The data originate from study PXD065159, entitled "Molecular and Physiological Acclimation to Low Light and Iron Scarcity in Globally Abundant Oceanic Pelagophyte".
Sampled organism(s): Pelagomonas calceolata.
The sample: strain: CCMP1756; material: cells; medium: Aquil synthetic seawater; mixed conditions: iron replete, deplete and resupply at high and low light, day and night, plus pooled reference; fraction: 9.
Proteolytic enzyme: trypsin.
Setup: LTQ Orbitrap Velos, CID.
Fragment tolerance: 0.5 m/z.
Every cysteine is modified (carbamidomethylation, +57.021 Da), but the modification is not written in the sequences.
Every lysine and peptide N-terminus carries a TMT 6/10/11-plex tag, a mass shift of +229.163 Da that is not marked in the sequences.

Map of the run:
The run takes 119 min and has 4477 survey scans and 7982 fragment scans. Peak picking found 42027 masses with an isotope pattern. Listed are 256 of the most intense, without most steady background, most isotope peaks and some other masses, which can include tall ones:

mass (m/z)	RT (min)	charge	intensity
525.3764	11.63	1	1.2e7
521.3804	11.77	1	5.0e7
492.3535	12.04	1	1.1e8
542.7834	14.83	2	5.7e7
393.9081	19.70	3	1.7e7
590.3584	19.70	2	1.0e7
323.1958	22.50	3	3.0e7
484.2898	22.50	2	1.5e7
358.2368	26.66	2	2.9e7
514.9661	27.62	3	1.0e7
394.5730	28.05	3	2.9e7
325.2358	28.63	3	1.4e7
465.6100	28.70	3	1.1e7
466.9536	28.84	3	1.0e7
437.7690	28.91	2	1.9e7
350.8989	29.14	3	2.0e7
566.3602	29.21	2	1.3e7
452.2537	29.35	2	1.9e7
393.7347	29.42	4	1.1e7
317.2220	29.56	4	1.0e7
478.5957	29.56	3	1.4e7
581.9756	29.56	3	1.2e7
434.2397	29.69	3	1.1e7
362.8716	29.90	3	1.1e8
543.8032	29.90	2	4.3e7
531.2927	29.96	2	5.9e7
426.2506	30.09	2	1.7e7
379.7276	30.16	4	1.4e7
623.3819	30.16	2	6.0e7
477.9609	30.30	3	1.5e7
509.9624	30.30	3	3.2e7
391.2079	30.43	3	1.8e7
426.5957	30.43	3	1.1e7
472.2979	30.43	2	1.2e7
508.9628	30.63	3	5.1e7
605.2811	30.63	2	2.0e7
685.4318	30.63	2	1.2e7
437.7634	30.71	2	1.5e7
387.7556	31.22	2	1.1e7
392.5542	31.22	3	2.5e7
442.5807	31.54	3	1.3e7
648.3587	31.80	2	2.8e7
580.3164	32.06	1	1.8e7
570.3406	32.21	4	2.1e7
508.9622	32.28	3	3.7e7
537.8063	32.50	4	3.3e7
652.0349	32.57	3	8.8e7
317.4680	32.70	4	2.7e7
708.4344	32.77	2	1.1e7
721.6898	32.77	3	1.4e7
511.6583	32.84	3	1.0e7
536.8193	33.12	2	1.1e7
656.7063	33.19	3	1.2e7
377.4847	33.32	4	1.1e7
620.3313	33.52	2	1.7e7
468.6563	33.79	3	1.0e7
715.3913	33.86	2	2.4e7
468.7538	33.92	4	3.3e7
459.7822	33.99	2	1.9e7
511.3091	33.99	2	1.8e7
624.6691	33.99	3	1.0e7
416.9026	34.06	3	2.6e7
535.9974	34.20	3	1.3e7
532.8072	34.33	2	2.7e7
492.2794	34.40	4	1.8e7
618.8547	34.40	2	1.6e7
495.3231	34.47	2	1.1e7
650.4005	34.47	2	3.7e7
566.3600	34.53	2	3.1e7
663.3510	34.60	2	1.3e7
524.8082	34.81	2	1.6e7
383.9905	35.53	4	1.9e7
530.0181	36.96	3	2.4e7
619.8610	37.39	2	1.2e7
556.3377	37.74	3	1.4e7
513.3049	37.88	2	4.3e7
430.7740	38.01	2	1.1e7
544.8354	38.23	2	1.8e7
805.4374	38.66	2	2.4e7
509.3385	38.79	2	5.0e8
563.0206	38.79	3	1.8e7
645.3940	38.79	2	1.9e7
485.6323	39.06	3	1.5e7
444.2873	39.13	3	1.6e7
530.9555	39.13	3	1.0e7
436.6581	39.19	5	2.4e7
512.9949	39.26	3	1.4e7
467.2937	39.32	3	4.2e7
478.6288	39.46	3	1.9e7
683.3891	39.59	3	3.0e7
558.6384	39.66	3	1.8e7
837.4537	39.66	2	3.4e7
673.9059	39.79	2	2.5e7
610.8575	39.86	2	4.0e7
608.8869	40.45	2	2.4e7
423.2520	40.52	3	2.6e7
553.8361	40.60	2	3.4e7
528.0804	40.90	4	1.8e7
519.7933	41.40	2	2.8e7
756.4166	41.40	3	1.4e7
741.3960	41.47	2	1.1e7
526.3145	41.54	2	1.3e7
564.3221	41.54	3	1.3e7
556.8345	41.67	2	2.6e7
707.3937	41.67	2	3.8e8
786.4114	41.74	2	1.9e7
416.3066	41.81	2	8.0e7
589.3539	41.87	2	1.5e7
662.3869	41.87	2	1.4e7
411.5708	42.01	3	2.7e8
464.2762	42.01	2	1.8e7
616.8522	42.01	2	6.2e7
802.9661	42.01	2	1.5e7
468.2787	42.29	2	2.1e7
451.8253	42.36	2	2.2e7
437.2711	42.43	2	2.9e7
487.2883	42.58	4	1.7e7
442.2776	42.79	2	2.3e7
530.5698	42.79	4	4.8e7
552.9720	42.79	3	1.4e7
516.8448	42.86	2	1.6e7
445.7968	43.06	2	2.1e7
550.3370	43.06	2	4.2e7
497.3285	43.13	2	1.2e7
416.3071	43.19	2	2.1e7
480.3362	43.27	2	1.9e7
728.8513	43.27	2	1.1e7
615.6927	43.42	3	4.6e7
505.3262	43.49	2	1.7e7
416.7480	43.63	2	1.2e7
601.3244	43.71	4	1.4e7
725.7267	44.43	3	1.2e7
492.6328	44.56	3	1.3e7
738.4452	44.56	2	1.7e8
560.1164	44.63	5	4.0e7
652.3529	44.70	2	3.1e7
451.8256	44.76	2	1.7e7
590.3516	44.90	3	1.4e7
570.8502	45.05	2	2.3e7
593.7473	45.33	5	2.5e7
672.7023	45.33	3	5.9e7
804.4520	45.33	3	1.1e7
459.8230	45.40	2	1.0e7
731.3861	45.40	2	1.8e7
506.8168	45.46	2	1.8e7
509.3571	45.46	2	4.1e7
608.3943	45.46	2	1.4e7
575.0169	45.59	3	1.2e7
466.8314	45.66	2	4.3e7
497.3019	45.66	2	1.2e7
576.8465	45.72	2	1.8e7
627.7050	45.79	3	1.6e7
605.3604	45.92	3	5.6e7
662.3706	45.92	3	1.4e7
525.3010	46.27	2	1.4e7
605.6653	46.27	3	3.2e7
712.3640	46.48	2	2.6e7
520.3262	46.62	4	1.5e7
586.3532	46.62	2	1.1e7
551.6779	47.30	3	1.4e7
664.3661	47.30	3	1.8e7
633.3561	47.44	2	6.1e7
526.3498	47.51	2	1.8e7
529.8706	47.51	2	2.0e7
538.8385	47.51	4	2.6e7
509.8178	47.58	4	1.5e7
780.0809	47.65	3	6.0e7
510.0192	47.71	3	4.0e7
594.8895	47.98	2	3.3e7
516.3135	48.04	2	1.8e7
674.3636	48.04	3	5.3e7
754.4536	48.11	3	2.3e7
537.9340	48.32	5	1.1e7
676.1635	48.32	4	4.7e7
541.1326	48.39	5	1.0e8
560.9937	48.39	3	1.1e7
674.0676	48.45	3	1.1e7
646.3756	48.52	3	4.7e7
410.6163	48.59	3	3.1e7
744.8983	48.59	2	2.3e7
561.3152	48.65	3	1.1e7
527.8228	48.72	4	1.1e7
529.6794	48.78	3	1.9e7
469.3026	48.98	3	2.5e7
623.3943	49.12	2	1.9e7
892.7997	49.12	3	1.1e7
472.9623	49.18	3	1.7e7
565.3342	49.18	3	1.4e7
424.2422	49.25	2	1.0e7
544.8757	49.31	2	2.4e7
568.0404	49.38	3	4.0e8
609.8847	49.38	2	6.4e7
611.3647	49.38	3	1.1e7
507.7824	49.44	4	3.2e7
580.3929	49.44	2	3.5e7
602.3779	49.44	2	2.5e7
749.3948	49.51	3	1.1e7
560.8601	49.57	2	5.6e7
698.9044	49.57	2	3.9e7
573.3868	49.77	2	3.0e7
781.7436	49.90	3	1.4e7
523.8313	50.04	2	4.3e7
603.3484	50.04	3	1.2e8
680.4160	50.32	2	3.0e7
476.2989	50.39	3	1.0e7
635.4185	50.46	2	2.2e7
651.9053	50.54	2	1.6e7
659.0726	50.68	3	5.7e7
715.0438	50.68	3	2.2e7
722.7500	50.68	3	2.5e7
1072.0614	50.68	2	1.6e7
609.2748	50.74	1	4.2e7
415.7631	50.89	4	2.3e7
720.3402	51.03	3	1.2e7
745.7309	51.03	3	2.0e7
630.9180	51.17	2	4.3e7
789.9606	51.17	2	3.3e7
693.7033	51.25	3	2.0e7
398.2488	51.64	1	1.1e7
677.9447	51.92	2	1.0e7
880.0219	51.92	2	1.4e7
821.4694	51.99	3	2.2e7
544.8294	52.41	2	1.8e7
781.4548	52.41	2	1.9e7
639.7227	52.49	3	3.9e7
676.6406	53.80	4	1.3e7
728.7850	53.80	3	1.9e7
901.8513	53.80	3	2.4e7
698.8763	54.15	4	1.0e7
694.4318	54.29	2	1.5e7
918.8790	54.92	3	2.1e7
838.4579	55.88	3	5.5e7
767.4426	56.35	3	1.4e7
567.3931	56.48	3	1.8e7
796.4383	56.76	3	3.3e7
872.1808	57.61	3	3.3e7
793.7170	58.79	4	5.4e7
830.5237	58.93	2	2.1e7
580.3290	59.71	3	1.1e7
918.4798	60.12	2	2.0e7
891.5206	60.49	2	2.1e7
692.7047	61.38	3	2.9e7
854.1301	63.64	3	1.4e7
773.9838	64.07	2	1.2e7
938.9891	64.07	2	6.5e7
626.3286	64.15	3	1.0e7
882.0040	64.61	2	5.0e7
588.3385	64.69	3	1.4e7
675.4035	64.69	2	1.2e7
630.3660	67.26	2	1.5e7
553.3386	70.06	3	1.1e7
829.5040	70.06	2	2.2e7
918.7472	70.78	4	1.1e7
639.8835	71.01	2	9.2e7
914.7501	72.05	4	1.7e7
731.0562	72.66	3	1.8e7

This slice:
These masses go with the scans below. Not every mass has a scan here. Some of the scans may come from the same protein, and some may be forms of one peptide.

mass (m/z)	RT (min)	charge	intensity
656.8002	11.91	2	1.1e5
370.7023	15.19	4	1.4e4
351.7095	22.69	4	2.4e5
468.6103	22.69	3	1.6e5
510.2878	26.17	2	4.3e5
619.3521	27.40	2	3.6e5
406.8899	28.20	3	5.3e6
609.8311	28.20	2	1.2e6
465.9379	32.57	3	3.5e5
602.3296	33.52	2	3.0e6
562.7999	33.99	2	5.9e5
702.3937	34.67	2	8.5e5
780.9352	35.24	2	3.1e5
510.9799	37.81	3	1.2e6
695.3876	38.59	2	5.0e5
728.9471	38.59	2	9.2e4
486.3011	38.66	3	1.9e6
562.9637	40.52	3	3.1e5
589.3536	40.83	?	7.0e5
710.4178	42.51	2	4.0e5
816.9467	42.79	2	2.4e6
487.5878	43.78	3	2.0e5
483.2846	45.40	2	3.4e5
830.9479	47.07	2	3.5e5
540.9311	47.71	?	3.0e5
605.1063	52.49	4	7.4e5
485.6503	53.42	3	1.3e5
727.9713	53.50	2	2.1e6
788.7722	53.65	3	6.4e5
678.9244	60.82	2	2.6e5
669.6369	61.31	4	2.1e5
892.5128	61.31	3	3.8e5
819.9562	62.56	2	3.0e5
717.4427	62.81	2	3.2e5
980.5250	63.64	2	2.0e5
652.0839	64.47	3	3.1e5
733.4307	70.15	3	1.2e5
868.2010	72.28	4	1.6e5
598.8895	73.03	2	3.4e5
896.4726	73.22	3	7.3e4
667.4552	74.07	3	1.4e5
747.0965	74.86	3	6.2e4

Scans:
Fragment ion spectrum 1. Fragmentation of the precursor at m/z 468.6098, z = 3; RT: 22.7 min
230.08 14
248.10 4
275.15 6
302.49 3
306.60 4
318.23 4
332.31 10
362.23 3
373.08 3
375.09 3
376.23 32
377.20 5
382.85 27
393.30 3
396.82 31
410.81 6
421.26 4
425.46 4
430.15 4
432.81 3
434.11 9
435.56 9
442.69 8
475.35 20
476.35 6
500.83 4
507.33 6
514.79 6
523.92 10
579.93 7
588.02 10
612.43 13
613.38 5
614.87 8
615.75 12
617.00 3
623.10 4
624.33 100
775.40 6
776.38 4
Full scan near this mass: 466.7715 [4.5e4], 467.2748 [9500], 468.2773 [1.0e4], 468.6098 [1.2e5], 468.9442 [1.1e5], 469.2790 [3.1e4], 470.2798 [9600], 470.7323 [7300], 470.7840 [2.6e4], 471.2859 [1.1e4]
Peptide: YRNEHVK
Confidence: confident, 99%
From: Uncharacterized protein (PECAL_4P01680, A0A8J2STX4)
Fragment annotation: b3++ = 332.31; y1 = 376.23; y1 iso1 = 377.20; b1 = 393.30; b4++ = 396.82; y2 = 475.35; y2 iso1 = 476.35; b6++ = 514.79; y3 = 612.43; y3 iso1 = 613.38

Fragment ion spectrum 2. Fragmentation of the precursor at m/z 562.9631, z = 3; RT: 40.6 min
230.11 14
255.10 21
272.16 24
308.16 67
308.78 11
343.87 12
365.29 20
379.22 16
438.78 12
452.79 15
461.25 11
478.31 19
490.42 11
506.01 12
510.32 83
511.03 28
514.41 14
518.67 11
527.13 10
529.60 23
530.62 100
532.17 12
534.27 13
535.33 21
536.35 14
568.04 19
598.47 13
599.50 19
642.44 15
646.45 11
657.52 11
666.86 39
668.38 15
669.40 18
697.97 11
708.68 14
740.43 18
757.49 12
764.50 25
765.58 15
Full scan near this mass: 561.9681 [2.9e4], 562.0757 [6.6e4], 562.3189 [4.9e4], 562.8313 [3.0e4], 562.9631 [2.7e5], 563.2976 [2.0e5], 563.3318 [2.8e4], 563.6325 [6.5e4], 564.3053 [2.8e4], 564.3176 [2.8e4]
Peptide: RGGDAAFDDPALPR
Confidence: confident, 99%
From: Uncharacterized protein (PECAL_3P28280, A0A8J2SIM1)
Fragment annotation: y2-NH3 = 255.10; y2 = 272.16; b4++ = 308.16; b5++ = 343.87; b6++ = 379.22; b7++ = 452.79; b8++ = 510.32; y5-H2O = 535.33; b9++ = 568.04; y6 = 668.38; b5-NH3 = 669.40; b12++ = 708.68; b6-NH3 = 740.43; b6 = 757.49

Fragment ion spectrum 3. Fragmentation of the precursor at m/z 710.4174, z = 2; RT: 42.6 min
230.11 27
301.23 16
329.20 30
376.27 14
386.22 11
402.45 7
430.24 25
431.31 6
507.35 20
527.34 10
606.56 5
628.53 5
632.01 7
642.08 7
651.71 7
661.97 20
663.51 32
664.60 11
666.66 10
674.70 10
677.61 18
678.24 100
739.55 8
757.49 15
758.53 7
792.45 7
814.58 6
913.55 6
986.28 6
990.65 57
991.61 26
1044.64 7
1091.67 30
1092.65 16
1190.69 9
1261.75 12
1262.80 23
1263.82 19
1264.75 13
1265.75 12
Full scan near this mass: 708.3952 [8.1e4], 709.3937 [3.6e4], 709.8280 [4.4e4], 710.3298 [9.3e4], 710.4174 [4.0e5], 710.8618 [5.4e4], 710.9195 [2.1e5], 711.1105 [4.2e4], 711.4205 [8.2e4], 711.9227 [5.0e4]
Peptide: VTPTEGVMK
Confidence: confident, 99%
From: Uncharacterized protein (PECAL_4P14990, A0A8J2SKS6)
Fragment annotation: a1 = 301.23; b1 = 329.20; y1 = 376.27; a2 = 402.45; b2 = 430.24; b2 iso1 = 431.31; y2 = 507.35; b3 = 527.34; y3 = 606.56; b4 = 628.53; y4 = 663.51; y4 iso1 = 664.60; b5 = 757.49; b5 iso1 = 758.53; y5 = 792.45; b6 = 814.58; b7 = 913.55; y7 = 990.65; y7 iso1 = 991.61; b8 = 1044.64; y8 = 1091.67; y8 iso1 = 1092.65

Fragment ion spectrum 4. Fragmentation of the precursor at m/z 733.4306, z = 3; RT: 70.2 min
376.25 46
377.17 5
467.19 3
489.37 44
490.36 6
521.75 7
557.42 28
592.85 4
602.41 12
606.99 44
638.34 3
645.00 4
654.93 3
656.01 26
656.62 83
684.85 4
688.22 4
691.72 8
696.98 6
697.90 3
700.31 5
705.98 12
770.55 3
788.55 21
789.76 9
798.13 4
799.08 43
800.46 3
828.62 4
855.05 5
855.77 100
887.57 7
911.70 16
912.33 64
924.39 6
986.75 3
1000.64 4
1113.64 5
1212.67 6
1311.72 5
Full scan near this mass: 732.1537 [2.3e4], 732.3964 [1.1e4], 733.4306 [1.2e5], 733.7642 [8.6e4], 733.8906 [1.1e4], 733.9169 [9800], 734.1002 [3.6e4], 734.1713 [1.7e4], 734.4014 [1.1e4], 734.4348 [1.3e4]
Peptide: IAENAGAEGAVVVGELLK
Confidence: confident, 99%
From: Uncharacterized protein (PECAL_4P08240, A0A8J2WZB5)
Fragment annotation: y1 = 376.25; y1 iso1 = 377.17; y2 = 489.37; y2 iso1 = 490.36; b9++ = 521.75; b10++ = 557.42; y3 = 602.41; b11++ = 606.99; b12++ = 656.62; b13-H2O++ = 696.98; b13++ = 705.98; y5-H2O = 770.55; y5 = 788.55; b15++ = 799.08; y15++ = 828.62; b16++ = 855.77; y6 = 887.57; b17++ = 912.33; y7 = 986.75; b10 = 1113.64; b11 = 1212.67; b12 = 1311.72

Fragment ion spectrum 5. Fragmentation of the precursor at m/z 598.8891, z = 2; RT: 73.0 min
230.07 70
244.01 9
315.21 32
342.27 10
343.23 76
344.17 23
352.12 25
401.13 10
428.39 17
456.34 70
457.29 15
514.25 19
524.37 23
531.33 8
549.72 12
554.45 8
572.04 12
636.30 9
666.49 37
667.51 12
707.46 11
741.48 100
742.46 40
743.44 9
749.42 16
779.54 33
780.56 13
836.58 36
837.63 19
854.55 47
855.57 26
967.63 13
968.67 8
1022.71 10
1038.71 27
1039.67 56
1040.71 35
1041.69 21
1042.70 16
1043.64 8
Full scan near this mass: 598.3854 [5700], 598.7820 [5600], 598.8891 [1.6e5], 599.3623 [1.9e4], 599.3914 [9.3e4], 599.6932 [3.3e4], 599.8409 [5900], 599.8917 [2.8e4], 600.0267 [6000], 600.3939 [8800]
Peptide: LLPLLGWR
Confidence: confident, 99%
From: Importin N-terminal domain-containing protein (PCAL00307_LOCUS1870, A0A7S3ZKT0)
Fragment annotation: a1 = 315.21; b1 = 343.23; y3-NH3 = 401.13; a2 = 428.39; b2 = 456.34; b2 iso1 = 457.29; y4-NH3 = 514.25; y4 = 531.33; b4 = 666.49; b4 iso1 = 667.51; y6 = 741.48; y6 iso1 = 742.46; b5 = 779.54; b5 iso1 = 780.56; b6 = 836.58; b6 iso1 = 837.63; y7 = 854.55; y7 iso1 = 855.57; b7 = 1022.71

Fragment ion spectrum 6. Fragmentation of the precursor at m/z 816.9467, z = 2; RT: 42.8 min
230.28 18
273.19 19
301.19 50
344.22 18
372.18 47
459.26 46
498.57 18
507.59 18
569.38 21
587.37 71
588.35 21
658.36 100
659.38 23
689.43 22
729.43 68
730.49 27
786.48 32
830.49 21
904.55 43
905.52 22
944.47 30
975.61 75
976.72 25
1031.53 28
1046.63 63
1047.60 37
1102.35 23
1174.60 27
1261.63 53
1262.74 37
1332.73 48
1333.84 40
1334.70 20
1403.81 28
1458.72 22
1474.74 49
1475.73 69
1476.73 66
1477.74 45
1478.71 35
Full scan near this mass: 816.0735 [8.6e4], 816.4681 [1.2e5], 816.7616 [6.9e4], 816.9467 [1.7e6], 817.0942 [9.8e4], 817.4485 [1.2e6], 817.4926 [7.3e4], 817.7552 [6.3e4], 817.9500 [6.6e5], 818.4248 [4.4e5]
Peptide: AASQAATNSLNSLR
Confidence: confident, 99%
From: mRNA-decapping enzyme-like protein (PCAL00307_LOCUS9185, A0A7S3ZTS4)
Fragment annotation: a1 = 273.19; b1 = 301.19; a2 = 344.22; b2 = 372.18; b3 = 459.26; b4-H2O = 569.38; b4 = 587.37; b4 iso1 = 588.35; b5 = 658.36; b5 iso1 = 659.38; y6 = 689.43; b6 = 729.43; b6 iso1 = 730.49; b7 = 830.49; y8 = 904.55; y8 iso1 = 905.52; b8 = 944.47; y9 = 975.61; y9 iso1 = 976.72; b9 = 1031.53; y10 = 1046.63; y10 iso1 = 1047.60; y11 = 1174.60; y12 = 1261.63; y12 iso1 = 1262.74; y13 = 1332.73; y13 iso1 = 1333.84; b13 = 1458.72

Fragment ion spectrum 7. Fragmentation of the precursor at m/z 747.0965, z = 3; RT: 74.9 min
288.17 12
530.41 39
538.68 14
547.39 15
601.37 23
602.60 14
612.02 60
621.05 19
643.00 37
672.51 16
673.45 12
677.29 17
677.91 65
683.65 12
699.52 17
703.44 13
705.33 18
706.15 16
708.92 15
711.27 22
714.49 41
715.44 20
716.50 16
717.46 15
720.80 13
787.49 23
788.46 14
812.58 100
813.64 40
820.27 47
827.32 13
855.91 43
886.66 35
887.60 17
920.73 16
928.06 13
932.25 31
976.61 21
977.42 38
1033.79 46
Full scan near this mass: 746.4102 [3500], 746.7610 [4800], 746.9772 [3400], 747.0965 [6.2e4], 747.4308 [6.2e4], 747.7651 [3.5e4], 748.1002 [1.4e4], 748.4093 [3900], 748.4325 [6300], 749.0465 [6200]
Peptide: LAAVDIPTTEIVDAAELLR
Confidence: fairly confident, 90%
From: CRM domain-containing protein (PCAL00307_LOCUS22066, A0A7S4A840)
Fragment annotation: y2 = 288.17; y4 = 530.41; b9-H2O++ = 547.39; y5 = 601.37; b10-H2O++ = 612.02; b10++ = 621.05; y6 = 672.51; b5 = 699.52; y13++ = 714.49; y7 = 787.49; y7 iso1 = 788.46; b6 = 812.58; b6 iso1 = 813.64; b14++ = 820.27; b15++ = 855.91; y8 = 886.66; y8 iso1 = 887.60; b17++ = 976.61

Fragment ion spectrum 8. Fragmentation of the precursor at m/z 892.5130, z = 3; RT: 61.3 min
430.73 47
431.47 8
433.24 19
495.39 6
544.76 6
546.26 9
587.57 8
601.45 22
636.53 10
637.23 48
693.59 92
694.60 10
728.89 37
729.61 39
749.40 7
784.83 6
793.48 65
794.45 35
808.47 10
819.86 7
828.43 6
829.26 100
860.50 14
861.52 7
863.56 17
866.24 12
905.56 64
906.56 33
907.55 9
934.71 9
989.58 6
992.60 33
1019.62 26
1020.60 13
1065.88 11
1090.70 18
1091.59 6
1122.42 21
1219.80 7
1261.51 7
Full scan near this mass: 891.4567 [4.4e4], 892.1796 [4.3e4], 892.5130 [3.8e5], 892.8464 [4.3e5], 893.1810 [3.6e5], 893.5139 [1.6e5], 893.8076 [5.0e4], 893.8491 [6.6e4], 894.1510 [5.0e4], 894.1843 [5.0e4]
Peptide: ASKDEVIALAEANPDFLGK
Confidence: confident, 99%
From: Uncharacterized protein (PECAL_3P08260, A0A8J2SDU7)
Fragment annotation: b4++ = 430.73; y2 = 433.24; b5++ = 495.39; b6++ = 544.76; y3 = 546.26; b7++ or y9-H2O++ = 601.45; y4 or b9++ = 693.59; b10++ = 728.89; b11++ = 793.48; y5 = 808.47; b12-H2O++ = 819.86; b12++ = 829.26; b4 = 860.50; b4 iso1 = 861.52; y6 = 905.56; y6 iso1 = 906.56; b14++ = 934.71; b5 = 989.58; y7 = 1019.62; y7 iso1 = 1020.60; b16++ = 1065.88; y8 = 1090.70; y8 iso1 = 1091.59; b17++ = 1122.42; y9 = 1219.80

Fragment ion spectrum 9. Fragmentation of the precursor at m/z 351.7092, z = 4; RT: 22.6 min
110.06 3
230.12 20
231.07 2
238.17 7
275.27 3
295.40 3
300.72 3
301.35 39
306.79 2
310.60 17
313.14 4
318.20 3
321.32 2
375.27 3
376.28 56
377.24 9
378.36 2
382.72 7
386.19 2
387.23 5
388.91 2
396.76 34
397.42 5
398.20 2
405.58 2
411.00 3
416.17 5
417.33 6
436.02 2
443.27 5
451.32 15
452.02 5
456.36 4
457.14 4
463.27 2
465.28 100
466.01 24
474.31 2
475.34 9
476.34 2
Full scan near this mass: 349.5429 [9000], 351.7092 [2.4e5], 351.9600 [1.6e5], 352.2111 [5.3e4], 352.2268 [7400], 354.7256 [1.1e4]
Same neutral mass as scan 1, in a different charge state and at about the same time. Shared peaks include scan 1's b4++, y1 and y2.
Peptide: YRNEHVK
Confidence: fairly confident, 95%
From: Uncharacterized protein (PECAL_4P01680, A0A8J2STX4)
Fragment annotation: imm H = 110.06; b5+++ = 310.60; y1 = 376.28; y1 iso1 = 377.24; b4++ = 396.76; b5++ = 465.28; y2 = 475.34; y2 iso1 = 476.34

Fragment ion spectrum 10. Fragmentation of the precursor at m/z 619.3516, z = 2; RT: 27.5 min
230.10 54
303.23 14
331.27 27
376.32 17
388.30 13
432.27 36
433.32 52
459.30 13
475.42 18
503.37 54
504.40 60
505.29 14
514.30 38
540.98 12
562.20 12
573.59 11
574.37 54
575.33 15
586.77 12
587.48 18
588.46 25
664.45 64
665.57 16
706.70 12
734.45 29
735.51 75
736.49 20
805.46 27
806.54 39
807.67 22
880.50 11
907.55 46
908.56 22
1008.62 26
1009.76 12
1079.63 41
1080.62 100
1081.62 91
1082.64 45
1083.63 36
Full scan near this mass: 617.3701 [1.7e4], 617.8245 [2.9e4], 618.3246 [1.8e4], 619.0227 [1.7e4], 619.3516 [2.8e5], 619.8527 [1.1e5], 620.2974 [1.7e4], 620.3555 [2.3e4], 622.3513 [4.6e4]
Peptide: TTAACAGK
Confidence: confident, 99%
From: H(+)-exporting diphosphatase (PCAL00307_LOCUS7108, A0A7S3ZRK8)
Fragment annotation: a1 = 303.23; b1 = 331.27; y1 = 376.32; b2 = 432.27; y2 = 433.32; a3 = 475.42; b3 = 503.37; y3 = 504.40; y3 iso1 = 505.29; b4 = 574.37; b4 iso1 = 575.33; y4 = 664.45; y4 iso1 = 665.57; b5 = 734.45; y5 = 735.51; y5 iso1 = 736.49; b6 = 805.46; y6 = 806.54; y6 iso1 = 807.67; y7 = 907.55; y7 iso1 = 908.56

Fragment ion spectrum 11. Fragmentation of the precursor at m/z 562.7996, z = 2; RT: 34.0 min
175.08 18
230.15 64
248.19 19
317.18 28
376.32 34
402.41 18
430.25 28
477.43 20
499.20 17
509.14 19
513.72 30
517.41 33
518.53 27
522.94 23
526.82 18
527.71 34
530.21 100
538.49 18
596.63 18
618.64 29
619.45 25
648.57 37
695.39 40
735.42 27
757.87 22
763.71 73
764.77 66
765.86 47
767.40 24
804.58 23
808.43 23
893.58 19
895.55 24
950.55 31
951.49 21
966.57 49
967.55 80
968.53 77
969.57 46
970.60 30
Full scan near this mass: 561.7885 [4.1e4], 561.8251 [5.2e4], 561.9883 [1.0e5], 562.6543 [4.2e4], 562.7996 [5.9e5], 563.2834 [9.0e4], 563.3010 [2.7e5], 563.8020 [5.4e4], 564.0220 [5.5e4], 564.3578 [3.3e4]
Peptide: SISMSSAGR
Confidence: confident, 99%
From: Dynein axonemal intermediate chain 4 (PECAL_1P20690, A0A8J2WXL0)
Fragment annotation: y1 = 175.08; b1 = 317.18; a2 = 402.41; b2 = 430.25; y5 = 477.43; b3 = 517.41; y7 = 695.39; b5 = 735.42; y8 = 808.43; b7 = 893.58; b8 = 950.55; b8 iso1 = 951.49

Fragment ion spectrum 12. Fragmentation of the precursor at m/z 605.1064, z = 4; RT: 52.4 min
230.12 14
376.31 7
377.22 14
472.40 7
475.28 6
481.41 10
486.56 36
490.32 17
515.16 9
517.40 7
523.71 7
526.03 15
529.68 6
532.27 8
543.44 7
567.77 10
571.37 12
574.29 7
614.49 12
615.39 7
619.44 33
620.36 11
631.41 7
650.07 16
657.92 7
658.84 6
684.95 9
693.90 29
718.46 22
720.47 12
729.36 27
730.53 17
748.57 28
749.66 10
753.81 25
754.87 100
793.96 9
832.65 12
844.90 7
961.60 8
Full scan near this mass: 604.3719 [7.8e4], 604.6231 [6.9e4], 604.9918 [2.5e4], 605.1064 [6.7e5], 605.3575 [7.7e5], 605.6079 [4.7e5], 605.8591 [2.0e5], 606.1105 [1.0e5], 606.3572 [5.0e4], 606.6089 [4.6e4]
Peptide: FLEVNEAANKLVVSNRR
Confidence: confident, 99%
From: S1 motif domain-containing protein (PECAL_5P09600, A0A8J2SXA4)
Fragment annotation: b1 = 377.22; b2-H2O = 472.40; b6++ = 481.41; y11+++ = 486.56; b2 = 490.32; y12+++ = 529.68; y4 = 532.27; b8-H2O++ = 543.44; y13+++ = 567.77; b3 = 619.44; b3 iso1 = 620.36; y5 = 631.41; y9++ = 657.92; y10++ = 693.90; b4 = 718.46; y11++ = 729.36; y6 = 730.53; b16+++ = 748.57; y12++ = 793.96; b5 = 832.65; b6 = 961.60

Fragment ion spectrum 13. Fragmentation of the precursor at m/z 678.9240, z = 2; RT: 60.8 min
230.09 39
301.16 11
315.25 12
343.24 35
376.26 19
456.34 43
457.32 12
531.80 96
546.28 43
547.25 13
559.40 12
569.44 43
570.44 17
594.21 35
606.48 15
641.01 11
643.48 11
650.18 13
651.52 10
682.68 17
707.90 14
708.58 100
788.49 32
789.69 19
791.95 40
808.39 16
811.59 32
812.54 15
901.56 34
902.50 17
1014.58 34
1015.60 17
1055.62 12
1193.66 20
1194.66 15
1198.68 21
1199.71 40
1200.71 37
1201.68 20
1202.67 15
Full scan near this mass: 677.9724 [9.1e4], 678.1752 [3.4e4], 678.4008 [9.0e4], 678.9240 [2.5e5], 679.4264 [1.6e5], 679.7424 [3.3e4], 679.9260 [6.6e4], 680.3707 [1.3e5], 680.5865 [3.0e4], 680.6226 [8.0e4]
Peptide: LLLLEGTAAAR
Confidence: confident, 99%
From: Uncharacterized protein (PECAL_4P14990, A0A8J2SKS6)
Fragment annotation: a1 = 315.25; b1 = 343.24; b2 = 456.34; b2 iso1 = 457.32; y6 = 546.28; y6 iso1 = 547.25; b3 = 569.44; b3 iso1 = 570.44; b4 = 682.68; y8 = 788.49; y8 iso1 = 789.69; b5 = 811.59; b5 iso1 = 812.54; y9 = 901.56; y9 iso1 = 902.50; y10 = 1014.58; y10 iso1 = 1015.60

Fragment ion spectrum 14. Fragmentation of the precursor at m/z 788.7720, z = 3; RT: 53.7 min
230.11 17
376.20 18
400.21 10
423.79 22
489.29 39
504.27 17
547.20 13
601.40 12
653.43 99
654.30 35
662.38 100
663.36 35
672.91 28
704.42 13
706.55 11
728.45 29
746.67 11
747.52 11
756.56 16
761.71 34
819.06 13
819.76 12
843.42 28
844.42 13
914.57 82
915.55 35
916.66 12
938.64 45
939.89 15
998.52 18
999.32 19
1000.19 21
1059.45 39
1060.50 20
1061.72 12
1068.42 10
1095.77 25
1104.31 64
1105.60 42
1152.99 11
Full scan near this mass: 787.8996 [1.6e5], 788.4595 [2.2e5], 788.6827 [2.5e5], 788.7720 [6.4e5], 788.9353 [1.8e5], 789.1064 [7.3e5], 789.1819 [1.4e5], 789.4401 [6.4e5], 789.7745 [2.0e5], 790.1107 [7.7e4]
Peptide: GVNLDDTDWTGKDLK
Confidence: fairly confident, 90%
From: Pentapeptide repeat-containing protein (PECAL_4P09700, A0A8J2SU33)
Fragment annotation: y1 = 376.20; y2 = 489.29; y7++ = 653.43; b5 = 728.45; y9++ = 761.71; y10++ = 819.06; b6 = 843.42; b6 iso1 = 844.42; b13++ = 938.64; b8 = 1059.45; b8 iso1 = 1060.50

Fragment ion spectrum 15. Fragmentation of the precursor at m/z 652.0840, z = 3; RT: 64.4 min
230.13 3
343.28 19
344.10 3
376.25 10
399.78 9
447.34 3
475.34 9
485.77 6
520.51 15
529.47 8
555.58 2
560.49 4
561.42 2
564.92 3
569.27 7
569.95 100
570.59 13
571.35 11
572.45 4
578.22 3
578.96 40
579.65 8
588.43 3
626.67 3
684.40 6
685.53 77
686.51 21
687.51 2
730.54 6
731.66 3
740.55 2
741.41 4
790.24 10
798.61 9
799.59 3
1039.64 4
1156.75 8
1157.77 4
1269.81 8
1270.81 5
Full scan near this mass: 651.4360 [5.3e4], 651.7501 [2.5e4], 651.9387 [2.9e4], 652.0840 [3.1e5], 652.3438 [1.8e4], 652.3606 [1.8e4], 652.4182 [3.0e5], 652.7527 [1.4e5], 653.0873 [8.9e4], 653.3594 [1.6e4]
Peptide: LLVASQESVIPIVK
Confidence: confident, 99%
From: Importin N-terminal domain-containing protein (PCAL00307_LOCUS1870, A0A7S3ZKT0)
Fragment annotation: b1 = 343.28; y1 = 376.25; y5++ = 399.78; y2 = 475.34; b7++ = 485.77; b8-H2O++ = 520.51; b8++ = 529.47; b3 = 555.58; b9-H2O++ = 569.95; b9++ = 578.96; y3 = 588.43; b11++ = 684.40; y4 = 685.53; y4 iso1 = 686.51; b12++ = 740.55; b13++ = 790.24; y5 = 798.61; y5 iso1 = 799.59; b8-H2O = 1039.64; b9 = 1156.75; b9 iso1 = 1157.77; b10 = 1269.81; b10 iso1 = 1270.81

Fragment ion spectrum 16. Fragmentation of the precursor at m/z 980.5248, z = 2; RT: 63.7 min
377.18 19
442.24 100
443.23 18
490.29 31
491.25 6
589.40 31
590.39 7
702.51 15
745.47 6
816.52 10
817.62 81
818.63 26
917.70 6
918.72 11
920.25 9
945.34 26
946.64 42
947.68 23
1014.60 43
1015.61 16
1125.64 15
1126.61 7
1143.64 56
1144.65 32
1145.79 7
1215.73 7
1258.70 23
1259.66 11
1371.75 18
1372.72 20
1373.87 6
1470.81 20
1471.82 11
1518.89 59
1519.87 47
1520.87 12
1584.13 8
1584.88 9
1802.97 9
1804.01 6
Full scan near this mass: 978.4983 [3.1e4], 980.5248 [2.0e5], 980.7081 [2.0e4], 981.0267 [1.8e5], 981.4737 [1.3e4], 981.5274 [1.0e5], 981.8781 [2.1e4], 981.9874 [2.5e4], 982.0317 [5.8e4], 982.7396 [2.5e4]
Peptide: FIVLDEPTAGMDPVAR
Confidence: confident, 99%
From: ABC transporter domain-containing protein (PECAL_6P01150, A0A8J2T093)
Fragment annotation: b1 = 377.18; y4 = 442.24; y4 iso1 = 443.23; b2 = 490.29; b2 iso1 = 491.25; b3 = 589.40; b3 iso1 = 590.39; b4 = 702.51; y7 = 745.47; y8 = 816.52; b5 = 817.62; b5 iso1 = 818.63; y9 = 917.70; a6 = 918.72; b6 = 946.64; b6 iso1 = 947.68; y10 = 1014.60; y10 iso1 = 1015.61; y11-H2O = 1125.64; y11 = 1143.64; b9 = 1215.73; y12 = 1258.70; y12 iso1 = 1259.66; y13 = 1371.75; y13 iso1 = 1372.72; y14 = 1470.81; y14 iso1 = 1471.82; b12 = 1518.89; b12 iso1 = 1519.87

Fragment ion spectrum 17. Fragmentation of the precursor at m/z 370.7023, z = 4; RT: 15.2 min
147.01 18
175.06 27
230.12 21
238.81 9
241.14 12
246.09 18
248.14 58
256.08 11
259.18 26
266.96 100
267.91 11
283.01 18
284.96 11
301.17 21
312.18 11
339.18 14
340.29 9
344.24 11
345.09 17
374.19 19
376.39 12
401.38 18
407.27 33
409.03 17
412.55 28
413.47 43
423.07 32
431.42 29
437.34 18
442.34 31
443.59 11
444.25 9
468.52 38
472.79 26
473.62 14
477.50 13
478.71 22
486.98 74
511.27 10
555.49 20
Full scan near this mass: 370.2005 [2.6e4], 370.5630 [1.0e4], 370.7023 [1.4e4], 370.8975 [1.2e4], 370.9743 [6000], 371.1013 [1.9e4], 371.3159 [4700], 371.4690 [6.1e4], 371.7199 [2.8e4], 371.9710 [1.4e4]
Peptide: unknown

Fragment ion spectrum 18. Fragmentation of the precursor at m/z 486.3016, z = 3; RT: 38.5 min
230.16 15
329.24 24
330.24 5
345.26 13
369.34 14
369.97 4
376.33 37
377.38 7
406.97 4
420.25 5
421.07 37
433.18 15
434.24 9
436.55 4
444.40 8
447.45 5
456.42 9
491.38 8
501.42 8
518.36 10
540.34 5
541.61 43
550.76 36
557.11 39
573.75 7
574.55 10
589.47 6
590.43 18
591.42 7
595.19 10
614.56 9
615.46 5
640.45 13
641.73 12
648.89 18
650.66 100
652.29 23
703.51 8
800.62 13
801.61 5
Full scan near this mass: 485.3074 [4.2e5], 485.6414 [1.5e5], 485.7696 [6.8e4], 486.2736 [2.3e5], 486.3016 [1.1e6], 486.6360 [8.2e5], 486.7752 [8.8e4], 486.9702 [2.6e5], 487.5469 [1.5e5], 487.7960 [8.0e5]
Peptide: DVGRPLVDK
Confidence: confident, 99%
From: H(+)-exporting diphosphatase (PCAL00307_LOCUS7108, A0A7S3ZRK8)
Fragment annotation: b4++ = 329.24; b1 = 345.26; y1 = 376.33; y1 iso1 = 377.38; b2 = 444.40; y2 = 491.38; b3 = 501.42; b8++ = 541.61; y8++ = 557.11; y3 = 590.43; y3 iso1 = 591.42; b4-NH3 = 640.45; y4 = 703.51; y5 = 800.62; y5 iso1 = 801.61

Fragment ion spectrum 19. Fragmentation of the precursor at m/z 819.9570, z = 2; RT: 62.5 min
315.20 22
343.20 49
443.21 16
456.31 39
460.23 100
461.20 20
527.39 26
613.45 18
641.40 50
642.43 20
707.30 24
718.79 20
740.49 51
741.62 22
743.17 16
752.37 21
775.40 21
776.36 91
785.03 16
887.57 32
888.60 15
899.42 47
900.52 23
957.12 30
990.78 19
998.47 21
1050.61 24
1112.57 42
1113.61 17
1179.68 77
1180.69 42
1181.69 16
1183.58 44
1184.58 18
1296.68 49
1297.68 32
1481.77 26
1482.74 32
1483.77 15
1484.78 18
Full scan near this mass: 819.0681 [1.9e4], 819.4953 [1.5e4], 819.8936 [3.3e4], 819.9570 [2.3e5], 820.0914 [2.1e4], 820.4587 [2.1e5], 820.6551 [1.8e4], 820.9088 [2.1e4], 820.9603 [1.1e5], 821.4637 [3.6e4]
Peptide: ILANVFYEPSTR
Confidence: confident, 99%
From: aspartate carbamoyltransferase (PECAL_1P14490, A0A8J2S825)
Fragment annotation: a1 = 315.20; b1 = 343.20; y4-NH3 = 443.21; b2 = 456.31; y4 = 460.23; y4 iso1 = 461.20; b3 = 527.39; a4 = 613.45; b4 = 641.40; b4 iso1 = 642.43; b5 = 740.49; b5 iso1 = 741.62; y6 = 752.37; b6 = 887.57; b6 iso1 = 888.60; y7 = 899.42; y7 iso1 = 900.52; y8 = 998.47; b7 = 1050.61; y9 = 1112.57; y9 iso1 = 1113.61; b8 = 1179.68; b8 iso1 = 1180.69; y10 = 1183.58; y10 iso1 = 1184.58; y11 = 1296.68; y11 iso1 = 1297.68

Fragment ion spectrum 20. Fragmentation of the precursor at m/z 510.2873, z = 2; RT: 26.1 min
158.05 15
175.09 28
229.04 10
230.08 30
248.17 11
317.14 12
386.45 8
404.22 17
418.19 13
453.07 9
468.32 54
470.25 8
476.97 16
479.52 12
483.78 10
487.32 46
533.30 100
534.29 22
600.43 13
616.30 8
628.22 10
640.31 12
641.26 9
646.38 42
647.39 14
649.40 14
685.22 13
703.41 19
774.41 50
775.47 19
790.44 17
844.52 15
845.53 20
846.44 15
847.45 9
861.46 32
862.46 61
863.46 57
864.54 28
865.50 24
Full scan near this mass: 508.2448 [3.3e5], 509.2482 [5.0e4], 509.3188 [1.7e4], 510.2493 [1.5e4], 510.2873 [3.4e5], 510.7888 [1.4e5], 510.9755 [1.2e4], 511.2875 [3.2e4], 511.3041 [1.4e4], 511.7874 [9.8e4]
Peptide: SSELQAR
Confidence: confident, 99%
From: Uncharacterized protein (PECAL_4P14990, A0A8J2SKS6)
Fragment annotation: y1 = 175.09; b1 = 317.14; b2 = 404.22; y4-NH3 = 470.25; y4 = 487.32; b3 = 533.30; b3 iso1 = 534.29; y5 = 616.30; b4 = 646.38; b4 iso1 = 647.39; y6 = 703.41; b5 = 774.41; b5 iso1 = 775.47; b6 = 845.53

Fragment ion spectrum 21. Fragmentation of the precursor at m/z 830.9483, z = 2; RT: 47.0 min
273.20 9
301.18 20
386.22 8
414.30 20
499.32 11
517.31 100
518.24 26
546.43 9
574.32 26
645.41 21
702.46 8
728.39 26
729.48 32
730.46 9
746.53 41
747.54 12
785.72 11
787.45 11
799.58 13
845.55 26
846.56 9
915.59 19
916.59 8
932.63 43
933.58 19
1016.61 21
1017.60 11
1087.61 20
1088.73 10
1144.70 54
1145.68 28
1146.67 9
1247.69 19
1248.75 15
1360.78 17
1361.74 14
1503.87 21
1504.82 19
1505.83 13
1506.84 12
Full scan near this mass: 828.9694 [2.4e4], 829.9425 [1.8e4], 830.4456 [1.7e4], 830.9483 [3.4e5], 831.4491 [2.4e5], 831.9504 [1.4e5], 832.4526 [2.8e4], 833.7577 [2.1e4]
Peptide: ALCATVSPDLTQR
Confidence: confident, 99%
From: Importin N-terminal domain-containing protein (PCAL00307_LOCUS1870, A0A7S3ZKT0)
Fragment annotation: a1 = 273.20; b1 = 301.18; b2 = 414.30; y4-H2O = 499.32; y4 = 517.31; y4 iso1 = 518.24; a3 = 546.43; b3 = 574.32; b4 = 645.41; b5-H2O = 728.39; y6 = 729.48; y6 iso1 = 730.46; b5 = 746.53; b5 iso1 = 747.54; b6 = 845.55; b6 iso1 = 846.56; y8 = 915.59; y8 iso1 = 916.59; b7 = 932.63; b7 iso1 = 933.58; y9 = 1016.61; y9 iso1 = 1017.60; y10 = 1087.61; y10 iso1 = 1088.73; b9 = 1144.70; b9 iso1 = 1145.68; y11 = 1247.69; y11 iso1 = 1248.75; y12 = 1360.78; y12 iso1 = 1361.74

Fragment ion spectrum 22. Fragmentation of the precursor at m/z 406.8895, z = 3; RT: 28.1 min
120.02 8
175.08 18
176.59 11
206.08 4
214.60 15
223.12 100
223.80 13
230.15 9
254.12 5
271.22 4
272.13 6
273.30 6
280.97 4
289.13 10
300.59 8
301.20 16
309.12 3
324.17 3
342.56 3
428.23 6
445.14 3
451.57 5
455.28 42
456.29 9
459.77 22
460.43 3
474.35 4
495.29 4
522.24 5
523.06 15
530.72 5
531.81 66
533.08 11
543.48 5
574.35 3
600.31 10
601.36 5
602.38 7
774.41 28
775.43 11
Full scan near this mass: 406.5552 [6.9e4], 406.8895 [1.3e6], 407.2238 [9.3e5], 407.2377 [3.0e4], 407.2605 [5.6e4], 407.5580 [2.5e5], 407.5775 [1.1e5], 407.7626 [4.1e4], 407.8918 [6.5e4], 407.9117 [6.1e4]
Peptide: APGFGDNRR
Confidence: confident, 99%
From: Uncharacterized protein (PECAL_4P08240, A0A8J2WZB5)
Fragment annotation: imm F = 120.02; y1 = 175.08; y3++ = 223.12; b1 = 301.20; y5++ = 309.12; y3-NH3 = 428.23; b3 = 455.28; b3 iso1 = 456.29; y8++ = 459.77; b8++ = 523.06; y5-NH3 = 600.31; y5-NH3 iso1 = 601.36; b4 = 602.38; b6 = 774.41; b6 iso1 = 775.43

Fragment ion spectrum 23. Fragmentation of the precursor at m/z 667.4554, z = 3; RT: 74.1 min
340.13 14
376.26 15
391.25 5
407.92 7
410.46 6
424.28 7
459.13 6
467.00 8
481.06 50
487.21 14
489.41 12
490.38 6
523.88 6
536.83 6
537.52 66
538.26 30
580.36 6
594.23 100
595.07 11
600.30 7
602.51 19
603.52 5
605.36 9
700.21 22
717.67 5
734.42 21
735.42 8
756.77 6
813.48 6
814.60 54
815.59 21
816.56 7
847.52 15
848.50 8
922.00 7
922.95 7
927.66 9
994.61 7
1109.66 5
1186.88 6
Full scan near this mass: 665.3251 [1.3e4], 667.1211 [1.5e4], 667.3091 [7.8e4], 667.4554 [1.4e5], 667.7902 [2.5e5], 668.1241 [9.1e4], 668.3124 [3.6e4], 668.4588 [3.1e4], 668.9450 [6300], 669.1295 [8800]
Peptide: IKFLILPDLLK
Confidence: confident, 99%
From: Small nuclear ribonucleoprotein Sm D3 (PECAL_4P09980, A0A8J2SMY3)
Fragment annotation: y1 = 376.26; y5++ = 407.92; b3++ = 424.28; b4++ = 481.06; y2 = 489.41; b5++ = 537.52; b6++ = 594.23; y3 = 602.51; y3 iso1 = 603.52; b8++ = 700.21; b9++ = 756.77; y5 = 814.60; y5 iso1 = 815.59; b3 = 847.52; b3 iso1 = 848.50; y6 = 927.66; b6 = 1186.88

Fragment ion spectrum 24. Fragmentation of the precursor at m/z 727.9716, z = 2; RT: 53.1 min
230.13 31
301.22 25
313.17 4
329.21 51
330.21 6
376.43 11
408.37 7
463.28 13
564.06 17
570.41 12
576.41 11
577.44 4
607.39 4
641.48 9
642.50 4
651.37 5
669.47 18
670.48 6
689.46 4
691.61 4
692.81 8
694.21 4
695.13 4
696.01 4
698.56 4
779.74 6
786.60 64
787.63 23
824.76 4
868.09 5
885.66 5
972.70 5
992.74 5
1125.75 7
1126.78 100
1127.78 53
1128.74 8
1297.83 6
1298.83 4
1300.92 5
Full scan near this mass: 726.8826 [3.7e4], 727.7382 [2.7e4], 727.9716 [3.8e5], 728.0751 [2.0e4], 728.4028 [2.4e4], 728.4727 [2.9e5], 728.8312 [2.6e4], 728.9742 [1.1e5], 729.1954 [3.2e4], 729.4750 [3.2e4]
Peptide: VPGSVPILSK
Confidence: confident, 99%
From: Uncharacterized protein (PECAL_1P26910, A0A8J2SCU0)
Fragment annotation: a1 = 301.22; b1 = 329.21; y1 = 376.43; b2-H2O = 408.37; y2 = 463.28; y9++ = 564.06; b4 = 570.41; y3 = 576.41; y3 iso1 = 577.44; a5 = 641.48; b5-H2O = 651.37; b5 = 669.47; b5 iso1 = 670.48; y4 = 689.46; y5 = 786.60; y5 iso1 = 787.63; y6 = 885.66; y7 = 972.70; b8 = 992.74; y9 = 1126.78; y9 iso1 = 1127.78

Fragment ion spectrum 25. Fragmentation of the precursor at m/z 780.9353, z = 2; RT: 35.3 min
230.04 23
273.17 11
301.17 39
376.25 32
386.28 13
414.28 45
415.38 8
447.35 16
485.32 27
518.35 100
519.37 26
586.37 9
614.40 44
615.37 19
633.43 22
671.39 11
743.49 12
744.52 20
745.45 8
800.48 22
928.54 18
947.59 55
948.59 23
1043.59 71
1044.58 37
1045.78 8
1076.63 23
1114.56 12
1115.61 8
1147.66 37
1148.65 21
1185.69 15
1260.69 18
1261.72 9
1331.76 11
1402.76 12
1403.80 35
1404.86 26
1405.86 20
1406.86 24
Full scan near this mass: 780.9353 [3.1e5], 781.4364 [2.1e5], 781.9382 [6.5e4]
Peptide: AIAEGEQDAAK
Confidence: confident, 99%
From: Dynein heavy chain, cytoplasmic (PECAL_2P26800, A0A8J2SDE7)
Fragment annotation: a1 = 273.17; b1 = 301.17; y1 = 376.25; a2 = 386.28; b2 = 414.28; b2 iso1 = 415.38; y2 = 447.35; b3 = 485.32; y3 = 518.35; y3 iso1 = 519.37; a4 = 586.37; b4 = 614.40; y4 = 633.43; b5 = 671.39; y5-H2O = 743.49; y5-NH3 = 744.52; y5-NH3 iso1 = 745.45; b6 = 800.48; b7 = 928.54; y7 = 947.59; y7 iso1 = 948.59; b8 = 1043.59; b8 iso1 = 1044.58; y8 = 1076.63; b9 = 1114.56; b9 iso1 = 1115.61; y9 = 1147.66; y9 iso1 = 1148.65; b10 = 1185.69; y10 = 1260.69; y10 iso1 = 1261.72

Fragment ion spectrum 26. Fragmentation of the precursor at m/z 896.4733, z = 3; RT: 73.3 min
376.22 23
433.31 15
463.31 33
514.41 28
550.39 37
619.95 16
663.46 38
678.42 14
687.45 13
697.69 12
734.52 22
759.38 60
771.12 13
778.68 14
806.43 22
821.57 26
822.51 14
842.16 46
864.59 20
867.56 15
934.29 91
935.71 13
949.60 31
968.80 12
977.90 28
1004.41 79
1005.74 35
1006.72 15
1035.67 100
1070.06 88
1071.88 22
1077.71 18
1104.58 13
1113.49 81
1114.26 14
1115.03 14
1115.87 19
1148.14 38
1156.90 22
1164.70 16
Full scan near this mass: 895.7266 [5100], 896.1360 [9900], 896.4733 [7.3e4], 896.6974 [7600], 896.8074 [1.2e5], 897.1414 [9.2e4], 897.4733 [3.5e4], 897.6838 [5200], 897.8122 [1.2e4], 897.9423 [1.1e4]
Peptide: DSGGNAAFGATSAGFAAALSALSSK
Confidence: confident, 99%
From: G-patch domain-containing protein (PECAL_4P10930, A0A8J2WYR5)
Fragment annotation: y1 = 376.22; y2 = 463.31; y3 = 550.39; y4 = 663.46; b14++ = 697.69; y5 = 734.52; b15++ = 771.12; b16++ or y15++ = 806.43; y6 = 821.57; y6 iso1 = 822.51; b19++ = 934.29; b8 = 949.60; b20-H2O++ = 968.80; b20++ = 977.90; y8 = 1005.74; y8 iso1 = 1006.72; y21++ = 1071.88; b10 = 1077.71; b23++ = 1113.49; b24++ = 1156.90

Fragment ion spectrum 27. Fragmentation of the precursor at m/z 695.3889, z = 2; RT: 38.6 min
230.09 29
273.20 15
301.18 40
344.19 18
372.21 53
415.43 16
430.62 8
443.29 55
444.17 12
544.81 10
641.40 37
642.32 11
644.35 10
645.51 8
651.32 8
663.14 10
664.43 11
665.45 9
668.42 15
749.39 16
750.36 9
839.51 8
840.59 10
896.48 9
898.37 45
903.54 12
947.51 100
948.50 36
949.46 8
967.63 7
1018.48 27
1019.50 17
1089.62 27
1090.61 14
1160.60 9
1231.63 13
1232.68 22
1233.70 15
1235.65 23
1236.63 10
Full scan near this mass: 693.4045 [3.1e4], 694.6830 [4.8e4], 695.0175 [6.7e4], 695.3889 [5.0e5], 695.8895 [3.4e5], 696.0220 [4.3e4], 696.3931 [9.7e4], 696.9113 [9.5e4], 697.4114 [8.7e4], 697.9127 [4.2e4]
Peptide: AAAPTPTGAFTR
Confidence: confident, 99%
From: Uncharacterized protein (PECAL_1P26910, A0A8J2SCU0)
Fragment annotation: a1 = 273.20; b1 = 301.18; a2 = 344.19; b2 = 372.21; a3 = 415.43; b3 = 443.29; b3 iso1 = 444.17; b5 = 641.40; b5 iso1 = 642.32; y7 = 749.39; y7 iso1 = 750.36; b7 = 839.51; b8 = 896.48; y9 = 947.51; y9 iso1 = 948.50; b9 = 967.63; y10 = 1018.48; y10 iso1 = 1019.50; y11 = 1089.62; y11 iso1 = 1090.61

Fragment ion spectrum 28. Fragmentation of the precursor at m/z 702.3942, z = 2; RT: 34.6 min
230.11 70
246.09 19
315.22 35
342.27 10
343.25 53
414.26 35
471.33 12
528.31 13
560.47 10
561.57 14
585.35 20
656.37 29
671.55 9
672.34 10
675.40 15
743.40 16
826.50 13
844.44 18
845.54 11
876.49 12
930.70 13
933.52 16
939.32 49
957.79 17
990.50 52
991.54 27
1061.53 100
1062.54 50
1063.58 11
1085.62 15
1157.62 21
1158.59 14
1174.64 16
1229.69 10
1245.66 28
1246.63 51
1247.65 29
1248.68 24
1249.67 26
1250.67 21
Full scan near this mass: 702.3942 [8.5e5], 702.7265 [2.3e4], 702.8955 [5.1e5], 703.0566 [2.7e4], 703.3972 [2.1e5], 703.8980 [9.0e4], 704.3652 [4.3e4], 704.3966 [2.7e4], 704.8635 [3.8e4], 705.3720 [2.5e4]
Peptide: IAGGGASTLQSGR
Confidence: confident, 99%
From: Pentapeptide repeat-containing protein (PECAL_4P09700, A0A8J2SU33)
Fragment annotation: a1 = 315.22; b1 = 343.25; b2 = 414.26; b3 = 471.33; b4 = 528.31; y5 = 560.47; b5 = 585.35; b6 = 656.37; b7 = 743.40; b8-H2O = 826.50; b8 = 844.44; b8 iso1 = 845.54; y9 = 876.49; y10 = 933.52; y11 = 990.50; y11 iso1 = 991.54; y12 = 1061.53; y12 iso1 = 1062.54; b10 = 1085.62; b12 = 1229.69

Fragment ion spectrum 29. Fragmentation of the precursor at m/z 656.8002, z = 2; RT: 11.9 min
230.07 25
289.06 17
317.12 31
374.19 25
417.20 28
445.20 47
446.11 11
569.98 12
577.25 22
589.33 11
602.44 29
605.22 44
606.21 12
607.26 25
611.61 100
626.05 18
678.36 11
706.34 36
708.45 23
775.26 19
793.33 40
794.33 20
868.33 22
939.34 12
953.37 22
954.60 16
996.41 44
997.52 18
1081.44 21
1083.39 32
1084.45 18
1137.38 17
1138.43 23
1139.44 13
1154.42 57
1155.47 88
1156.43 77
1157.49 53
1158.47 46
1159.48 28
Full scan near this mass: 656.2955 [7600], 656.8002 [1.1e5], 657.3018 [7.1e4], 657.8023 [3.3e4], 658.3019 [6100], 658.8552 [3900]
Peptide: SGACTSCQGR
Confidence: confident, 99%
From: Ferredoxin (PECAL_1P04760, A0A8J2SB03)
Fragment annotation: a1 = 289.06; b1 = 317.12; b2 = 374.19; a3 = 417.20; b3 = 445.20; b3 iso1 = 446.11; a4 = 577.25; b4 = 605.22; b4 iso1 = 606.21; y5 = 607.26; a5 = 678.36; b5 = 706.34; b6-H2O = 775.26; b6 = 793.33; b6 iso1 = 794.33; y7 = 868.33; y8 = 939.34; b7 = 953.37; y9 = 996.41; y9 iso1 = 997.52; b8 = 1081.44; b9 = 1138.43; b9 iso1 = 1139.44

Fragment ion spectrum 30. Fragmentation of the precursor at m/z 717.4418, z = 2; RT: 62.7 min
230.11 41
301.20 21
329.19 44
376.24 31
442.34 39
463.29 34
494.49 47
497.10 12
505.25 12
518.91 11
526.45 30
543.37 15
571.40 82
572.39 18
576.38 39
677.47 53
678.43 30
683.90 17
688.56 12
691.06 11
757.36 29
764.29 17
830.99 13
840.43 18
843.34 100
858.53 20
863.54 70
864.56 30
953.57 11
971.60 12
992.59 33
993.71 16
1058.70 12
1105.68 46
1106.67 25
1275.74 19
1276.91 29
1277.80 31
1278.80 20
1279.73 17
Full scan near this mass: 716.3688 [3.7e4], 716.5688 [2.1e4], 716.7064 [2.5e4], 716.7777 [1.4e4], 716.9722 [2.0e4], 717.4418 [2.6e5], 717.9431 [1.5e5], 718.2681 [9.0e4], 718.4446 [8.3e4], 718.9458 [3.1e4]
Peptide: VLEWTLSK
Confidence: confident, 99%
From: Dynein axonemal intermediate chain 4 (PECAL_1P20690, A0A8J2WXL0)
Fragment annotation: a1 = 301.20; b1 = 329.19; y1 = 376.24; b2 = 442.34; y2 = 463.29; y6++ = 497.10; a3 = 543.37; b3 = 571.40; b3 iso1 = 572.39; y3 = 576.38; y4 = 677.47; y4 iso1 = 678.43; b4 = 757.36; b5-H2O = 840.43; b5 = 858.53; y5 = 863.54; y5 iso1 = 864.56; b6-H2O = 953.57; b6 = 971.60; y6 = 992.59; y6 iso1 = 993.71; b7 = 1058.70; y7 = 1105.68; y7 iso1 = 1106.67

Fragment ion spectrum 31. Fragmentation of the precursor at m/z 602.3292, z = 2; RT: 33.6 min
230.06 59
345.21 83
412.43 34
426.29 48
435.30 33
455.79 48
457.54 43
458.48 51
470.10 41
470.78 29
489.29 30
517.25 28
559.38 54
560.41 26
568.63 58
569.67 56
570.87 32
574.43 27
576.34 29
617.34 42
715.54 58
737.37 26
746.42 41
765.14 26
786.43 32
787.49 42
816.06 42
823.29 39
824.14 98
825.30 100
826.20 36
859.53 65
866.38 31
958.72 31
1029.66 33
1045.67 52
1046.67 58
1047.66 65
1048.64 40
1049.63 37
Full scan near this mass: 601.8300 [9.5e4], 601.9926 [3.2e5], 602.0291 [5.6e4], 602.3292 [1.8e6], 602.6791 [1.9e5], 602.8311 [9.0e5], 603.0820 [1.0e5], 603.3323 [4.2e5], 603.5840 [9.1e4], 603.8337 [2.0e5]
Peptide: DLEQATAAR
Confidence: fairly confident, 95%
From: Serine O-acetyltransferase (PECAL_4P00760, A0A8J2SR84)
Fragment annotation: b1 = 345.21; y5 = 489.29; a3 = 559.38; y6 = 617.34; b4 = 715.54; y7 = 746.42; b5 = 786.43; y8 = 859.53; b8 = 1029.66

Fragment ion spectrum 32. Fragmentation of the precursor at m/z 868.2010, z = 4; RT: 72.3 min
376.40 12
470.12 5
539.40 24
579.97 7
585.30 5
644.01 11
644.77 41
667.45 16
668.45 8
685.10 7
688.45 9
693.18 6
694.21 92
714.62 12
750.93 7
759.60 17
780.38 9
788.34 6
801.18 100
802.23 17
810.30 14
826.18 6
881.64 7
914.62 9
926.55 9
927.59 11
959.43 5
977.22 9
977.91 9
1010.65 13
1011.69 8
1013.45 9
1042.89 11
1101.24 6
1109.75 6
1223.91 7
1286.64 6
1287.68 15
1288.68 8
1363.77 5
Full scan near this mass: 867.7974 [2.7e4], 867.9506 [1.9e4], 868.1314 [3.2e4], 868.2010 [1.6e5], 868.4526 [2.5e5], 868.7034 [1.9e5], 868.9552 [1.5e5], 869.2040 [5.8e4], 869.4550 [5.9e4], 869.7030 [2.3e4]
Peptide: LQNEAEDEEVMTIPTIGFNVETLQYK
Confidence: confident, 99%
From: ADP-ribosylation factor-like protein 1 (PCAL00307_LOCUS7116, A0A6S8TN75)
Fragment annotation: y1 = 376.40; y2 = 539.40; b8++ = 579.97; b3 = 585.30; y3 = 667.45; y3 iso1 = 668.45; b10++ = 694.21; y10++ or b4 = 714.62; b11++ = 759.60; y5 = 881.64; b6 = 914.62; y14++ = 926.55; y15++ = 977.22; y6 = 1010.65; y6 iso1 = 1011.69; y16++ = 1042.89; y7 = 1109.75; y8 = 1223.91; b9 = 1287.68; b9 iso1 = 1288.68

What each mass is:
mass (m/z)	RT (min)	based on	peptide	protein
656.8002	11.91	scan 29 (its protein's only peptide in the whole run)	SGACTSCQGR	Ferredoxin (A0A8J2SB03) (rests on one peptide)
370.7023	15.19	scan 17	unknown	-
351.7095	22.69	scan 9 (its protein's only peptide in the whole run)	YRNEHVK	Uncharacterized protein (A0A8J2STX4) (rests on one peptide)
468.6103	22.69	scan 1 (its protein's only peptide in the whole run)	YRNEHVK	Uncharacterized protein (A0A8J2STX4) (rests on one peptide)
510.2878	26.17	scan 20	SSELQAR	Uncharacterized protein (A0A8J2SKS6)
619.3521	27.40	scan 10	TTAACAGK	H(+)-exporting diphosphatase (A0A7S3ZRK8)
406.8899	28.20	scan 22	APGFGDNRR	Uncharacterized protein (A0A8J2WZB5)
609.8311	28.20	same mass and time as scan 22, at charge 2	APGFGDNRR	Uncharacterized protein (A0A8J2WZB5)
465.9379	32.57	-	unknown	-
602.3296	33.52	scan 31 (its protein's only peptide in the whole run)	DLEQATAAR	Serine O-acetyltransferase (A0A8J2SR84) (rests on one peptide)
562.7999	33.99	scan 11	SISMSSAGR	Dynein axonemal intermediate chain 4 (A0A8J2WXL0)
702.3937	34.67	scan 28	IAGGGASTLQSGR	Pentapeptide repeat-containing protein (A0A8J2SU33)
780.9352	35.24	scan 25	AIAEGEQDAAK	Dynein heavy chain, cytoplasmic (A0A8J2SDE7)
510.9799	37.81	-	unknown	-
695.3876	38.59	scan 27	AAAPTPTGAFTR	Uncharacterized protein (A0A8J2SCU0)
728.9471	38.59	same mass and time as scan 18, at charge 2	DVGRPLVDK	H(+)-exporting diphosphatase (A0A7S3ZRK8)
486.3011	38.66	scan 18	DVGRPLVDK	H(+)-exporting diphosphatase (A0A7S3ZRK8)
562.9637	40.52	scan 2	RGGDAAFDDPALPR	Uncharacterized protein (A0A8J2SIM1)
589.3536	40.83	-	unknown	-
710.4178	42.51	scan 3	VTPTEGVMK	Uncharacterized protein (A0A8J2SKS6)
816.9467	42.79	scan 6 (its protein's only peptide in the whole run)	AASQAATNSLNSLR	mRNA-decapping enzyme-like protein (A0A7S3ZTS4) (rests on one peptide)
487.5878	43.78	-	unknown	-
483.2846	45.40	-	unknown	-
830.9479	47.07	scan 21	ALCATVSPDLTQR	Importin N-terminal domain-containing protein (A0A7S3ZKT0)
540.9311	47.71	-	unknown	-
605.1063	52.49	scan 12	FLEVNEAANKLVVSNRR	S1 motif domain-containing protein (A0A8J2SXA4)
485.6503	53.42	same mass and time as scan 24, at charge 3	VPGSVPILSK	Uncharacterized protein (A0A8J2SCU0)
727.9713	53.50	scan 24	VPGSVPILSK	Uncharacterized protein (A0A8J2SCU0)
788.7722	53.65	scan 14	GVNLDDTDWTGKDLK	Pentapeptide repeat-containing protein (A0A8J2SU33)
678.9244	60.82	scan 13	LLLLEGTAAAR	Uncharacterized protein (A0A8J2SKS6)
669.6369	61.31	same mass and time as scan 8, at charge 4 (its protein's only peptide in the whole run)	ASKDEVIALAEANPDFLGK	Uncharacterized protein (A0A8J2SDU7) (rests on one peptide)
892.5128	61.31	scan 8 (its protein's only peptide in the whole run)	ASKDEVIALAEANPDFLGK	Uncharacterized protein (A0A8J2SDU7) (rests on one peptide)
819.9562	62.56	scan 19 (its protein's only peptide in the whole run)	ILANVFYEPSTR	aspartate carbamoyltransferase (A0A8J2S825) (rests on one peptide)
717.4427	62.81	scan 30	VLEWTLSK	Dynein axonemal intermediate chain 4 (A0A8J2WXL0)
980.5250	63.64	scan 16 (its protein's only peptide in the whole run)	FIVLDEPTAGMDPVAR	ABC transporter domain-containing protein (A0A8J2T093) (rests on one peptide)
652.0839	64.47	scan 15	LLVASQESVIPIVK	Importin N-terminal domain-containing protein (A0A7S3ZKT0)
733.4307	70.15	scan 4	IAENAGAEGAVVVGELLK	Uncharacterized protein (A0A8J2WZB5)
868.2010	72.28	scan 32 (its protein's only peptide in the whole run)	LQNEAEDEEVMTIPTIGFNVETLQYK	ADP-ribosylation factor-like protein 1 (A0A6S8TN75) (rests on one peptide)
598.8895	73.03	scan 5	LLPLLGWR	Importin N-terminal domain-containing protein (A0A7S3ZKT0)
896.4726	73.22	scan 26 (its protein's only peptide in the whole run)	DSGGNAAFGATSAGFAAALSALSSK	G-patch domain-containing protein (A0A8J2WYR5) (rests on one peptide)
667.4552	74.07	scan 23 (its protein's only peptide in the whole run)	IKFLILPDLLK	Small nuclear ribonucleoprotein Sm D3 (A0A8J2SMY3) (rests on one peptide)
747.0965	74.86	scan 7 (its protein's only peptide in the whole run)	LAAVDIPTTEIVDAAELLR	CRM domain-containing protein (A0A7S4A840) (rests on one peptide)

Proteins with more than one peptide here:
- Scans 3, 13 and 20: 3 peptides of Uncharacterized protein (PECAL_4P14990, A0A8J2SKS6). These scans cover residues 669-675, 2584-2592 and 3819-3829 of its 4792 residues.
- Scans 4 and 22: 2 peptides of Uncharacterized protein (PECAL_4P08240, A0A8J2WZB5). These scans cover residues 296-304 and 474-491 of its 570 residues.
- Scans 5, 15 and 21: 3 peptides of Importin N-terminal domain-containing protein (PCAL00307_LOCUS1870, A0A7S3ZKT0). These scans cover residues 9-21, 506-513 and 587-600 of its 967 residues.
- Scans 10 and 18: 2 peptides of H(+)-exporting diphosphatase (PCAL00307_LOCUS7108, A0A7S3ZRK8). These scans cover residues 44-52 and 130-137 of its 810 residues.
- Scans 11 and 30: 2 peptides of Dynein axonemal intermediate chain 4 (PECAL_1P20690, A0A8J2WXL0). These scans cover residues 31-39 and 516-523 of its 768 residues.
- Scans 14 and 28: 2 peptides of Pentapeptide repeat-containing protein (PECAL_4P09700, A0A8J2SU33). These scans cover residues 60-72 and 79-93 of its 208 residues.
- Scans 24 and 27: 2 peptides of Uncharacterized protein (PECAL_1P26910, A0A8J2SCU0). These scans cover residues 188-199 and 393-402 of its 425 residues.